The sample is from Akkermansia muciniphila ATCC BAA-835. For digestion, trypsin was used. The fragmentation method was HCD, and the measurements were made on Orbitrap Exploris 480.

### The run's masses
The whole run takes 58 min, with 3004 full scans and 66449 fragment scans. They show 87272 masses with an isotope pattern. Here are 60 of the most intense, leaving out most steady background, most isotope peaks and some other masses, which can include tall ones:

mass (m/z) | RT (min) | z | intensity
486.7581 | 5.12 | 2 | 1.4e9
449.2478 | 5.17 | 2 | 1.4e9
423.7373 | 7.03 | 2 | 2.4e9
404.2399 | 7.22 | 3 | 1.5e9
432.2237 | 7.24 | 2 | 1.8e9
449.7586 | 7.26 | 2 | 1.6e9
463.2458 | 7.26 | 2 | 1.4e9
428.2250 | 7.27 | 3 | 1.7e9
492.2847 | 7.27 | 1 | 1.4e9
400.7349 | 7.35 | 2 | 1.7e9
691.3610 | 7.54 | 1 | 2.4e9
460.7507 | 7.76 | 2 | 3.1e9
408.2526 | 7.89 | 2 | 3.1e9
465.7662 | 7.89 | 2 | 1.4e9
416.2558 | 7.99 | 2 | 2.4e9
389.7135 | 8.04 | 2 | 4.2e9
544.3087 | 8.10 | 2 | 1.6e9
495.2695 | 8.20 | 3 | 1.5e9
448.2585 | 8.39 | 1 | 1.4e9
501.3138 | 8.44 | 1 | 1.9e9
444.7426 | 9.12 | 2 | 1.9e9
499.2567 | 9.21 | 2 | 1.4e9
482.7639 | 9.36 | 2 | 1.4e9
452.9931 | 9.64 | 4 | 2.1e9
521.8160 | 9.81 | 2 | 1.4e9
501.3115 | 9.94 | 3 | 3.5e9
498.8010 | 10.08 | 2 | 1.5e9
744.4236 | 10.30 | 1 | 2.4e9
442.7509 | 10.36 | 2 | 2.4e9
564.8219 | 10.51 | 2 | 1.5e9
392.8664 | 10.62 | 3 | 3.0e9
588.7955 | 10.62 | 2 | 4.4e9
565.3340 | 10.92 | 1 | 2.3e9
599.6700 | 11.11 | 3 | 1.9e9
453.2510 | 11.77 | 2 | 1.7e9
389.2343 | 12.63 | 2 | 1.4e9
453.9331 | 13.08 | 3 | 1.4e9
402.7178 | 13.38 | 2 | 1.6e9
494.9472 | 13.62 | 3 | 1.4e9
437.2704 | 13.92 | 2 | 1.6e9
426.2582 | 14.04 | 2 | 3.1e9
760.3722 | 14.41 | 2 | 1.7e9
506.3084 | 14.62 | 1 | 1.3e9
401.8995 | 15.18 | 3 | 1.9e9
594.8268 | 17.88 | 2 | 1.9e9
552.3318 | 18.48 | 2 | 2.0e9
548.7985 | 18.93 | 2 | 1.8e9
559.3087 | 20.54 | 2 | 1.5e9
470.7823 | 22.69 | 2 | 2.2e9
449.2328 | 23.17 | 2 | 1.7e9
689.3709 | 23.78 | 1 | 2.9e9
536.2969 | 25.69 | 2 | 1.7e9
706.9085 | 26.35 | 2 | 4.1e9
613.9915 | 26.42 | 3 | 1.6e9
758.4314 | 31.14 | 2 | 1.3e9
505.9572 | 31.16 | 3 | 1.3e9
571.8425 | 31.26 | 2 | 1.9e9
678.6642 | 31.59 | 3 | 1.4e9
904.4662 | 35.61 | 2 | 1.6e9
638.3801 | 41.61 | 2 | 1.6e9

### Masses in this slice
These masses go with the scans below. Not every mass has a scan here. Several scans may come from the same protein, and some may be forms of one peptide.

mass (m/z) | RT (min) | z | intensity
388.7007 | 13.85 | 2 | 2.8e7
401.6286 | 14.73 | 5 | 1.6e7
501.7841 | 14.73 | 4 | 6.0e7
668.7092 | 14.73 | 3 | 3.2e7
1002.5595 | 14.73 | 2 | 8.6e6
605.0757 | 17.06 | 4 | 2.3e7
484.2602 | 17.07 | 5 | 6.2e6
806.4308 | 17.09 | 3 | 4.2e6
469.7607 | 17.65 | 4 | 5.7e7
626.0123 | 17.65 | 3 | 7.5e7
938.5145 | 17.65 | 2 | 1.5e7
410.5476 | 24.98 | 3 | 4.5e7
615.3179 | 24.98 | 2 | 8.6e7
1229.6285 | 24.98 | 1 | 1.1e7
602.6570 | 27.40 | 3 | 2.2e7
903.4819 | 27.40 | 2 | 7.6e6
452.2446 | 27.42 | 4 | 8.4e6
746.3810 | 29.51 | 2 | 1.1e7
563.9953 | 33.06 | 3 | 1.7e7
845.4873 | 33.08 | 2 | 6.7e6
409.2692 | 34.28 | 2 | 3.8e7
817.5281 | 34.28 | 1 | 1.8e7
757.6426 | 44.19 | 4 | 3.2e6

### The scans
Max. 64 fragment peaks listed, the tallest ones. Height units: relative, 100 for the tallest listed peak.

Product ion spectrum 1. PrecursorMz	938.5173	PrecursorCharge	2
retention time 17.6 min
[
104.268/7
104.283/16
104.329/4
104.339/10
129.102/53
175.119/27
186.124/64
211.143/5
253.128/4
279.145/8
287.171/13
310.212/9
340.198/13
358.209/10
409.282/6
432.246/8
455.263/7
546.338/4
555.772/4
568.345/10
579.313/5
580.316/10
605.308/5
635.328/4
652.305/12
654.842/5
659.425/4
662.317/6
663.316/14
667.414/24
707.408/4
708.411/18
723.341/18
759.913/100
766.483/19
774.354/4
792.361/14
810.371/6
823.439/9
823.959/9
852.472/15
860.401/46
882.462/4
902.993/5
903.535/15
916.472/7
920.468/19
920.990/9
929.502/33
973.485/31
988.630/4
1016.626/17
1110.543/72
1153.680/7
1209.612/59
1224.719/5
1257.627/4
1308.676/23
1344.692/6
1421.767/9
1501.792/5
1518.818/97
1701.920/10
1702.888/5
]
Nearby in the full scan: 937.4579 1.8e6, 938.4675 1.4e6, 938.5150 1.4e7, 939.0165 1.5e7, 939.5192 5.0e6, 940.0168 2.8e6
Fragment matches:
175.119,y1
186.124,internal GK
211.143,internal PL
287.171,internal TGK
310.212,internal PLV
340.198,b4-H2O
358.209,b4
409.282,internal PLVV
455.263,b5
546.338,internal PLVVH
555.772,y9++
568.345,b6
605.308,y10++
652.305,y5
654.842,y11++
659.425,internal PLVVHL
667.414,b7
723.341,y6
759.913,y13++
766.483,b8
823.959,y14++
852.472,y15++
860.401,y7
902.993,y16++
903.535,b9
929.502,precursor-H2O++
973.485,y8
988.630,a10
1016.626,b10
1110.543,y9
1153.680,b11
1209.612,y10
1224.719,b12
1308.676,y11
1421.767,y12
1501.792,y13-NH3
1518.818,y13
1701.920,b16
Possible peptides:
1. ATGKPLVVHLHASQFDR, probability 0.99

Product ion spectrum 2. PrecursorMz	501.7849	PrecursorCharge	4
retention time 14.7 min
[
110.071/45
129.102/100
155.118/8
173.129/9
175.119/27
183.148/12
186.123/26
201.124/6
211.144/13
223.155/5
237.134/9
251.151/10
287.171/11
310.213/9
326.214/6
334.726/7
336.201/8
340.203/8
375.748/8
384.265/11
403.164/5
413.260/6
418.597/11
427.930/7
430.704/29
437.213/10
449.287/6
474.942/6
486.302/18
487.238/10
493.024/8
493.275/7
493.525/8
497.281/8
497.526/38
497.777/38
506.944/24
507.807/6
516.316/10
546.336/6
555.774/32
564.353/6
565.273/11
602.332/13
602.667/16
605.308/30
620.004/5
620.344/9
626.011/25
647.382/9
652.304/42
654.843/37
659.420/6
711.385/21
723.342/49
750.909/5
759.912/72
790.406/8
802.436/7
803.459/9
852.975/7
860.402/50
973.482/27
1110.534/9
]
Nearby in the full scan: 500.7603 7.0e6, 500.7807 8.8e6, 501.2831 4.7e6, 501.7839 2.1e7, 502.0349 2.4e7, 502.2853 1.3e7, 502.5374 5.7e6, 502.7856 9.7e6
Against scan 1, the neutral mass is about 128.09 Da heavier. Recurring here: that scan's y6, y7, y8, y9, y9++, y10++, y11++ and y13++. Moved by the same mass: that scan's b4 to 486.302 (b5 here).
Fragment matches:
110.071,H immonium
175.119,y1
183.148,internal PL-CO
186.123,internal GK
211.144,internal PL
223.155,internal HL-CO
237.134,internal VH
251.151,internal HL
287.171,internal TGK
310.213,internal PLV
336.201,internal VVH
427.930,b12+++
430.704,y7++
437.213,y3
449.287,internal LVVH
486.302,b5
497.281,precursor-H2O++++
497.526,precursor-NH3++++
497.777,precursor-NH3++++ isotope
506.944,y13+++
507.807,b10-NH3++
516.316,b10++
546.336,internal PLVVH
555.774,y9++
564.353,b11-NH3++
565.273,y4
602.332,y16+++
602.667,y16+++ isotope
605.308,y10++
626.011,y17+++
652.304,y5
654.843,y11++
659.420,internal PLVVHL
711.385,y12++
723.342,y6
750.909,y13-H2O++
759.912,y13++
860.402,y7
973.482,y8
1110.534,y9
Possible peptides:
1. KATGKPLVVHLHASQFDR, probability 0.99

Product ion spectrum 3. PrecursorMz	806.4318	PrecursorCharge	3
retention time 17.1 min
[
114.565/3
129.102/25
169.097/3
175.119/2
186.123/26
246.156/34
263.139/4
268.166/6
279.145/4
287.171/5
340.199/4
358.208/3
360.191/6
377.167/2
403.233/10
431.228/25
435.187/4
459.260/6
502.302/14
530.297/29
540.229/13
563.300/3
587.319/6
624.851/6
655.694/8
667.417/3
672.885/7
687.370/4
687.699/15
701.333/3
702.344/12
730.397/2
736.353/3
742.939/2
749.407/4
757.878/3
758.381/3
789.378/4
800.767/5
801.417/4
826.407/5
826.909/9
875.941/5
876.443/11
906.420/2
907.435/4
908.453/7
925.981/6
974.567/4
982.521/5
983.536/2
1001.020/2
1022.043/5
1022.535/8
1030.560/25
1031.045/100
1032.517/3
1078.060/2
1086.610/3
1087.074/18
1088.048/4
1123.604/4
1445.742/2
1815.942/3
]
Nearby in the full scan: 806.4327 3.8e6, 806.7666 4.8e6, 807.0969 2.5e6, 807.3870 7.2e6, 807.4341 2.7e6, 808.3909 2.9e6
Against scan 1, this peptide measures about 541.25 Da heavier. The peaks in common include scan 1's b4, b7 and y1. Moved by the same mass, divided by the ion's charge: scan 1's y9++ to 826.407 (y15++ here), y10++ to 875.941 (y16++ here), y13++ to 1030.560 (y19++ here).
Fragment matches:
175.119,y1
246.156,y2
340.199,b4-H2O
358.208,b4
667.417,b7
701.333,y13++
757.878,y14++
758.381,y14++ isotope
800.767,precursor-NH3+++
826.407,y15++
826.909,y15++ isotope
875.941,y16++
1022.043,y19-NH3++
1030.560,y19++
1078.060,b21-NH3++
Possible peptides:
1. ATGKPLVVHLHASQFDRAGADAR, probability 0.90

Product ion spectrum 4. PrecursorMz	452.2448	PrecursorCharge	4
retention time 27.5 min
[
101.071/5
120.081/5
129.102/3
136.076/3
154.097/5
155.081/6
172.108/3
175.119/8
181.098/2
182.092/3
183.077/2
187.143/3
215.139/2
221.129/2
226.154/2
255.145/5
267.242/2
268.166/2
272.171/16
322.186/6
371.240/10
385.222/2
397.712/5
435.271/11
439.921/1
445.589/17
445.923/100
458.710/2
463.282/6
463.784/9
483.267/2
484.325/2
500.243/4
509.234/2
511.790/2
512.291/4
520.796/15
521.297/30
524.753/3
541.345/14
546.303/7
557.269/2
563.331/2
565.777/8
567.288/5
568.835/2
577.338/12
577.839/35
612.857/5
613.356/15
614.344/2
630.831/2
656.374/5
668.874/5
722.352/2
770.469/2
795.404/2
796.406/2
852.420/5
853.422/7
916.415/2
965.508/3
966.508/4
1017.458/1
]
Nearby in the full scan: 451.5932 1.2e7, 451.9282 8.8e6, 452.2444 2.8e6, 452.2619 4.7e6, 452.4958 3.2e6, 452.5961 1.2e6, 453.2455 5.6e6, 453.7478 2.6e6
Fragment matches:
101.071,Q immonium
120.081,F immonium
175.119,y1
187.143,a2
215.139,b2
322.186,y2
435.271,y3
546.303,y4-NH3
557.269,b10-NH3++
563.331,y4
565.777,b10++
577.338,b5
Possible peptides:
1. ITFSKTHEADLQLFR, probability 0.90
Looks chimeric with: QAIDRLDGLVPR/3 at m/z 451.59, with y2 272.171, y3 371.240, y4 484.325, y5 541.345, y6 656.374

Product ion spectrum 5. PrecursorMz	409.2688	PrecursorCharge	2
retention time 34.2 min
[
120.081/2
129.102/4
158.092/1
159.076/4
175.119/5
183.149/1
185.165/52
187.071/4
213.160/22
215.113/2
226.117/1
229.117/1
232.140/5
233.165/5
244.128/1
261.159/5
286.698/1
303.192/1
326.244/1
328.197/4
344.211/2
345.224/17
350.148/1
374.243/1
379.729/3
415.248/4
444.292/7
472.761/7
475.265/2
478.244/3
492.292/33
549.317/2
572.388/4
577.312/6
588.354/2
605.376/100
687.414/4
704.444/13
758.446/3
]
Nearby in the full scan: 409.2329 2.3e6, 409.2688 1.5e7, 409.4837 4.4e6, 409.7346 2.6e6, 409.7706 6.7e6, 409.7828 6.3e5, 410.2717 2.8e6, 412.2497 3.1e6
Fragment matches:
120.081,F immonium
158.092,y1-NH3
175.119,y1
185.165,a2
213.160,b2
215.113,y2-NH3
232.140,y2
233.165,internal LF-CO
261.159,internal LF
303.192,y5++
326.244,b3
328.197,y3-NH3
344.211,y6-NH3++
345.224,y3
374.243,internal LFL
475.265,y4-NH3
492.292,y4
588.354,y5-NH3
605.376,y5
687.414,y6-NH3
704.444,y6
Possible peptides:
1. LVLFLGR, probability 0.99
Looks chimeric with: KWYVIDAADKVLGR/4 at m/z 409.23, with y4 444.292, b3 478.244, y5 572.388, b4 577.312, y7 758.446

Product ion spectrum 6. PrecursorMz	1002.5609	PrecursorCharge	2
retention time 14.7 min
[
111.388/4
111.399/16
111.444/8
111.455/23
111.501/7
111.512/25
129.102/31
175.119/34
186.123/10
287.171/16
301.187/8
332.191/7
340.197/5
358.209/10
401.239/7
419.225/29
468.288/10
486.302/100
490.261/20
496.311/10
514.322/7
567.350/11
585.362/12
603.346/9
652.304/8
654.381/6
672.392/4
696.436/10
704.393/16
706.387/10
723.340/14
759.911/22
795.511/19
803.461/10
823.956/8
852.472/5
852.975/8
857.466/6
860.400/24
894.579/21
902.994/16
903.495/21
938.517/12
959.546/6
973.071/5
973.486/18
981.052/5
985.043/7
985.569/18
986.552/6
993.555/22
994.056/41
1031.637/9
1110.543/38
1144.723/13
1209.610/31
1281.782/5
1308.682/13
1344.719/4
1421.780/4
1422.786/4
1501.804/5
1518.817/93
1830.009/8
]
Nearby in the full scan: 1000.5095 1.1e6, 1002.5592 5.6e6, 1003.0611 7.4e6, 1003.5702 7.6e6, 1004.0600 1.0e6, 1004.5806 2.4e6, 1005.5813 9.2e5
Same neutral mass as scan 2, at another charge and at about the same time. Shared peaks include scan 2's b5, y1, y5, y6, y7, y8, y9 and y13++.
Fragment matches:
175.119,y1
186.123,internal GK
287.171,internal TGK
301.187,b3
340.197,b4-H2O
358.209,b4
468.288,b5-H2O
486.302,b5
652.304,y5
696.436,b7
723.340,y6
759.911,y13++
795.511,b8
823.956,y14++
852.472,y15++
852.975,y15++ isotope
860.400,y7
894.579,b9
902.994,y16++
903.495,y16++ isotope
938.517,y17++
973.486,y8
993.555,precursor-H2O++
994.056,precursor-NH3++
1031.637,b10
1110.543,y9
1144.723,b11
1209.610,y10
1281.782,b12
1308.682,y11
1421.780,y12
1422.786,y12 isotope
1501.804,y13-NH3
1518.817,y13
1830.009,b17
Possible peptides:
1. KATGKPLVVHLHASQFDR, probability 0.99

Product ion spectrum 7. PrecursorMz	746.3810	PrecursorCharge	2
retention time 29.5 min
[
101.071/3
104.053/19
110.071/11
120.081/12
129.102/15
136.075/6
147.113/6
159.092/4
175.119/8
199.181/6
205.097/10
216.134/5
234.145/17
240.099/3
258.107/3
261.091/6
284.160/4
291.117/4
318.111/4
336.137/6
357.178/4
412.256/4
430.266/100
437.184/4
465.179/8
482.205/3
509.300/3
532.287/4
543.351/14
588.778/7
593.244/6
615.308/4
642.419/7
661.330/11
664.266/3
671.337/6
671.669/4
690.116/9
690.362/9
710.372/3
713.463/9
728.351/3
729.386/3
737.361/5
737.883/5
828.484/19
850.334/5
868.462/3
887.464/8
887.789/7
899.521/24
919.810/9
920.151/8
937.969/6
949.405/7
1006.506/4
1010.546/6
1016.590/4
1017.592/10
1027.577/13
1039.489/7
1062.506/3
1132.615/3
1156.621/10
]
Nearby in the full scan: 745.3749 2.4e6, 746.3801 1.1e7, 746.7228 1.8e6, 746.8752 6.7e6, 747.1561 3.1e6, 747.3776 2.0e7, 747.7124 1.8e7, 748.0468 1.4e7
Fragment matches:
101.071,Q immonium
104.053,M immonium
120.081,F immonium
129.102,y1-H2O
147.113,y1
205.097,b2
216.134,y2-H2O
234.145,y2
240.099,internal EQ-H2O
258.107,internal EQ
261.091,internal ME
284.160,internal PVS
318.111,internal GME
336.137,b3
357.178,internal ADAV
412.256,y4-H2O
430.266,y4
437.184,a4
465.179,b4
543.351,y5
593.244,b5
642.419,y6
664.266,b6
713.463,y7
828.484,y8
850.334,b8
899.521,y9
949.405,b9
1010.546,y10-NH3
1027.577,y10
1062.506,b10
1156.621,y11
Possible peptides:
1. FGMEQADAVIPVSK, probability 0.99

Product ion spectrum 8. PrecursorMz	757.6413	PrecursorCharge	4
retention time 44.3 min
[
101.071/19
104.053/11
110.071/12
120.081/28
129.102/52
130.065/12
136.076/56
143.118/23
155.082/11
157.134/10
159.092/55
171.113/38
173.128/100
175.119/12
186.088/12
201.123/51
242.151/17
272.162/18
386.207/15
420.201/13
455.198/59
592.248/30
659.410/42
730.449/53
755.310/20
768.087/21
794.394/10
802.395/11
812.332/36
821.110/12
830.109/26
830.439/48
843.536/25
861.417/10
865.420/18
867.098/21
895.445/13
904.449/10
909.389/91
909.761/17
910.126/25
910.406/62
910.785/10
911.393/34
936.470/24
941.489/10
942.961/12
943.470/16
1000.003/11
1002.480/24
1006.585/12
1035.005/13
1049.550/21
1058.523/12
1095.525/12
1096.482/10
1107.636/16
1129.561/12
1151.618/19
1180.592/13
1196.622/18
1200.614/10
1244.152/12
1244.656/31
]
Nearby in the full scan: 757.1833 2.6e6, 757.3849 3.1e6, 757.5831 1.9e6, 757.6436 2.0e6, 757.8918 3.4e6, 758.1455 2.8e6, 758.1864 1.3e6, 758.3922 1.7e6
Fragment matches:
101.071,Q immonium
104.053,M immonium
110.071,H immonium
120.081,F immonium
129.102,y1-H2O
136.076,Y immonium
143.118,a2
159.092,W immonium
171.113,b2
242.151,internal LAG
659.410,y6
730.449,y7
802.395,b7
843.536,y8
895.445,b15++
942.961,y16++
943.470,y16++ isotope
1002.480,b17-H2O++
1006.585,y9
1107.636,y10
Possible peptides:
1. VALQQDFDIIHAHDWMTYLAGVEVKK, probability 0.90
Looks chimeric with: TVANPPLIFNVNWFRKDKNGNFIWPGYGDNMR/5 at m/z 756.98, with y1 175.119, b2 201.123, b3 272.162, y3 420.201, y5 592.248, y6 755.310, y7 812.332, y8 909.389

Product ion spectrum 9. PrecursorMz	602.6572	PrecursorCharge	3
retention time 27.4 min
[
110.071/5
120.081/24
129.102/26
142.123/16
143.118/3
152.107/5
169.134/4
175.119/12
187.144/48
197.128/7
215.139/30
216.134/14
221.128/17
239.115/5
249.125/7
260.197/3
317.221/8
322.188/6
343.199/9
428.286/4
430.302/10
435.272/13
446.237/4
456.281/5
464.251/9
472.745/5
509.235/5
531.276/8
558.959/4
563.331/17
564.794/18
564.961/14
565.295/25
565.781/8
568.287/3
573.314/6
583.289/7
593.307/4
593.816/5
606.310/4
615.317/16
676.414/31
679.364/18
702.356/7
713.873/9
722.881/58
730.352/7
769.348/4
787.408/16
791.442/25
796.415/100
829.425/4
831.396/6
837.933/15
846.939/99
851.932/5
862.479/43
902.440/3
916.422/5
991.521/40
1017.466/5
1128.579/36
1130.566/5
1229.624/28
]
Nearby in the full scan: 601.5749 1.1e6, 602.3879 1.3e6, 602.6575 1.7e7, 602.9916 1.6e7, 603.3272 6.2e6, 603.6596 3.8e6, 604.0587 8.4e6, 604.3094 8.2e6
Same neutral mass as scan 4, at another charge and at about the same time. Recurring here: that scan's b2, b10++, y1, y2, y3 and y4.
Fragment matches:
110.071,H immonium
120.081,F immonium
175.119,y1
187.144,a2
197.128,b2-H2O
215.139,b2
216.134,internal SK
221.128,internal TF-CO
239.115,internal TH
249.125,internal TF
322.188,y2
435.272,y3
464.251,internal TFSK
472.745,b8++
531.276,y13+++
563.331,y4
564.794,y9++
564.961,y14+++
565.295,y14+++ isotope
565.781,b10++
606.310,y10-H2O++
615.317,y10++
676.414,y5
679.364,y11++
713.873,y12-H2O++
722.881,y12++
787.408,y13-H2O++
791.442,y6
796.415,y13++
837.933,y14-H2O++
846.939,y14++
862.479,y7
991.521,y8
1128.579,y9
1229.624,y10
Possible peptides:
1. ITFSKTHEADLQLFR, probability 0.99

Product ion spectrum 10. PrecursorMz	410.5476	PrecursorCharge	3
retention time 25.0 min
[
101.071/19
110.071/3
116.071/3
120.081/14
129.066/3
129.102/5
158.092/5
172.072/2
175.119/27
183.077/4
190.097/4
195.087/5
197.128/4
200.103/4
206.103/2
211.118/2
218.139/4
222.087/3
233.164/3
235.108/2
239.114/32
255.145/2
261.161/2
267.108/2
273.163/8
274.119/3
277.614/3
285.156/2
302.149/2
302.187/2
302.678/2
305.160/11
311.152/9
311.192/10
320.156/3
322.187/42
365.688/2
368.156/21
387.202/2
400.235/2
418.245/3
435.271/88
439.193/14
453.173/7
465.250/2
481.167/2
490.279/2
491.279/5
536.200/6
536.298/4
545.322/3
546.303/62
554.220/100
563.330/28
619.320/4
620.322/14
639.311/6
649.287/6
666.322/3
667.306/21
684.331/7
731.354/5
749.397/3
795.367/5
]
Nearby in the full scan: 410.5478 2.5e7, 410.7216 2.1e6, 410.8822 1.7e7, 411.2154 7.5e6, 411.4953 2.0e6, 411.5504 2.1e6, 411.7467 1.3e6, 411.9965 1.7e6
Against scan 9, the neutral mass is about 576.33 Da lighter. The peaks in common include scan 9's y1, y2, y3 and y4. Moved by the same mass, divided by the ion's charge: scan 9's b10++ to 277.614 (b5++ here).
Fragment matches:
101.071,Q immonium
110.071,H immonium
120.081,F immonium
158.092,y1-NH3
175.119,y1
211.118,a2
218.139,y3++
233.164,internal LF-CO
239.114,b2
261.161,internal LF
267.108,internal HE
277.614,b5++
305.160,y2-NH3
322.187,y2
368.156,b3
418.245,y3-NH3
435.271,y3
439.193,b4
453.173,internal HEAD
545.322,y4-H2O
546.303,y4-NH3
554.220,b5
563.330,y4
639.311,a6
649.287,b6-H2O
667.306,b6
795.367,b7
Possible peptides:
1. THEADLQLFR, probability 0.99

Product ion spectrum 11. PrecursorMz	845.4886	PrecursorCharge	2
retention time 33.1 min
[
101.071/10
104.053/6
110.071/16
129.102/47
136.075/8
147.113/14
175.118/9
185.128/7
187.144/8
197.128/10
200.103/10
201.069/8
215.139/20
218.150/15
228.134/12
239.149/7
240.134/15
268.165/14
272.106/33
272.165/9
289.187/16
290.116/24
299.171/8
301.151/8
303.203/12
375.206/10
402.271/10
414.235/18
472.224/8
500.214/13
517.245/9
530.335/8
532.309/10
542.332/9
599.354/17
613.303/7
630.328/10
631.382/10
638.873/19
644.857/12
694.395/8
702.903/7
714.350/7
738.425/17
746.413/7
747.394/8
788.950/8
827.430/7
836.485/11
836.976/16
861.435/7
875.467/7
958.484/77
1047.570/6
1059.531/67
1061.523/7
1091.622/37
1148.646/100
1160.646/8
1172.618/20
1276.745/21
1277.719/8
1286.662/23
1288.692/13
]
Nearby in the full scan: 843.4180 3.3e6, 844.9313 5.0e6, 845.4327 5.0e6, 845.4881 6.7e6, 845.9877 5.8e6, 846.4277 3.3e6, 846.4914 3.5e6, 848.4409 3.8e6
Fragment matches:
101.071,Q immonium
129.102,y1-H2O
147.113,y1
185.128,internal IA
187.144,a2
197.128,b2-H2O
200.103,internal AQ
215.139,b2
218.150,y2
268.165,b3-H2O
272.165,y3-NH3
289.187,y3
301.151,internal TAQ
402.271,y4
414.235,b4
530.335,y5
542.332,b5
599.354,b6
638.873,y12++
644.857,b12++
694.395,y13-NH3++
702.903,y13++
738.425,y14++
788.950,y15++
836.485,precursor-H2O++
836.976,precursor-NH3++
1047.570,b10
1091.622,y10
1148.646,y11
1160.646,b11
1276.745,y12
1288.692,b12
Possible peptides:
1. LTAQKGPGFFLQIAAK, probability 0.99

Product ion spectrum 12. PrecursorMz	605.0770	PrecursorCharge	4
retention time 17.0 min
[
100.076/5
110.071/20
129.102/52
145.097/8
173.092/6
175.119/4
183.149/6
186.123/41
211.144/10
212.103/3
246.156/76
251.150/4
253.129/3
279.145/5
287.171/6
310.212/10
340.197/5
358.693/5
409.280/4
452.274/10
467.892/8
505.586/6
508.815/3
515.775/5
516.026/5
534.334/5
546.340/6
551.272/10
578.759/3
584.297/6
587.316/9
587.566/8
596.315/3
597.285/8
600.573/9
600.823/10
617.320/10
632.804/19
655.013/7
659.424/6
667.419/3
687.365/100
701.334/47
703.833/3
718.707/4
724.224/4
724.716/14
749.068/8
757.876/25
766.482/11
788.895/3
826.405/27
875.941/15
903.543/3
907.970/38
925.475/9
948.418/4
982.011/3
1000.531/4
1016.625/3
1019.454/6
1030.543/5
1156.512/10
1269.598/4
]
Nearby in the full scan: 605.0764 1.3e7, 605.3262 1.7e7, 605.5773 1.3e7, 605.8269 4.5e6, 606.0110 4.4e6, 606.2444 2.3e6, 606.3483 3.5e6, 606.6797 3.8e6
The same neutral mass as scan 3, at another charge and at about the same time. The peaks in common include that scan's b7, y1, y2, y13++, y14++, y15++, y16++ and y19++.
Fragment matches:
110.071,H immonium
145.097,a2
173.092,b2
175.119,y1
183.149,internal PL-CO
186.123,internal GK
211.144,internal PL
212.103,b3-H2O
246.156,y2
251.150,internal HL
287.171,internal TGK
310.212,internal PLV
340.197,b4-H2O
358.693,y7++
409.280,internal PLVV
452.274,b9++
467.892,y13+++
505.586,y14+++
508.815,b10++
546.340,internal PLVVH
551.272,y15+++
584.297,y16+++
587.316,y22++++
587.566,y22++++ isotope
597.285,y11++
600.573,precursor-H2O++++
600.823,precursor-NH3++++
617.320,y17+++
632.804,y12++
655.013,y18+++
659.424,internal PLVVHL
667.419,b7
687.365,y19+++
701.334,y13++
724.716,b21+++
749.068,y21+++
757.876,y14++
766.482,b8
826.405,y15++
875.941,y16++
903.543,b9
925.475,y17++
982.011,y18++
1016.625,b10
1030.543,y19++
Possible peptides:
1. ATGKPLVVHLHASQFDRAGADAR, probability 0.99

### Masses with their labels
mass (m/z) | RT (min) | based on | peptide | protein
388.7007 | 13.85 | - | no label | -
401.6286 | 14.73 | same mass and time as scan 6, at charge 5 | KATGKPLVVHLHASQFDR | starch synthase (B2UN72)
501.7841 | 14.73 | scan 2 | KATGKPLVVHLHASQFDR | starch synthase (B2UN72)
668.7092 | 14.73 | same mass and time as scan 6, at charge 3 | KATGKPLVVHLHASQFDR | starch synthase (B2UN72)
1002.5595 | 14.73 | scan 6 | KATGKPLVVHLHASQFDR | starch synthase (B2UN72)
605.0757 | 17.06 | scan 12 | ATGKPLVVHLHASQFDRAGADAR | starch synthase (B2UN72)
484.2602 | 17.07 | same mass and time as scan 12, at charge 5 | ATGKPLVVHLHASQFDRAGADAR | starch synthase (B2UN72)
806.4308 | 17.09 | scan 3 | ATGKPLVVHLHASQFDRAGADAR | starch synthase (B2UN72)
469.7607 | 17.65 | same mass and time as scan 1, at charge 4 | ATGKPLVVHLHASQFDR | starch synthase (B2UN72)
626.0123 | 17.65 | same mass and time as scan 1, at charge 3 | ATGKPLVVHLHASQFDR | starch synthase (B2UN72)
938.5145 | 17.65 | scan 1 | ATGKPLVVHLHASQFDR | starch synthase (B2UN72)
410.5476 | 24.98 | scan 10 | THEADLQLFR | starch synthase (B2UN72)
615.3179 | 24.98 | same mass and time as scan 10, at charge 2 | THEADLQLFR | starch synthase (B2UN72)
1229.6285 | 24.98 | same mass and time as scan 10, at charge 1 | THEADLQLFR | starch synthase (B2UN72)
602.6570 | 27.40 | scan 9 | ITFSKTHEADLQLFR | starch synthase (B2UN72)
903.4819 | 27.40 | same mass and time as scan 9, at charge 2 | ITFSKTHEADLQLFR | starch synthase (B2UN72)
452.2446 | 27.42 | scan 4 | ITFSKTHEADLQLFR | starch synthase (B2UN72)
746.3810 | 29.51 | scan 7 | FGMEQADAVIPVSK | starch synthase (B2UN72)
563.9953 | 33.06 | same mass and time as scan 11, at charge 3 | LTAQKGPGFFLQIAAK | starch synthase (B2UN72)
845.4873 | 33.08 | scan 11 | LTAQKGPGFFLQIAAK | starch synthase (B2UN72)
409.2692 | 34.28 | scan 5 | LVLFLGR | starch synthase (B2UN72)
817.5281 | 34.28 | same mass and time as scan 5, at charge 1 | LVLFLGR | starch synthase (B2UN72)
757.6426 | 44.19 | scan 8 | VALQQDFDIIHAHDWMTYLAGVEVKK | starch synthase (B2UN72)

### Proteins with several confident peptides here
- Scans 1, 2, 3, 4, 5, 6, 7, 8, 9, 10, 11 and 12: 9 peptides of starch synthase (Amuc_1869, B2UN72). These scans cover residues 110-124, 148-196, 205-218 and 258-280 of its 432 residues.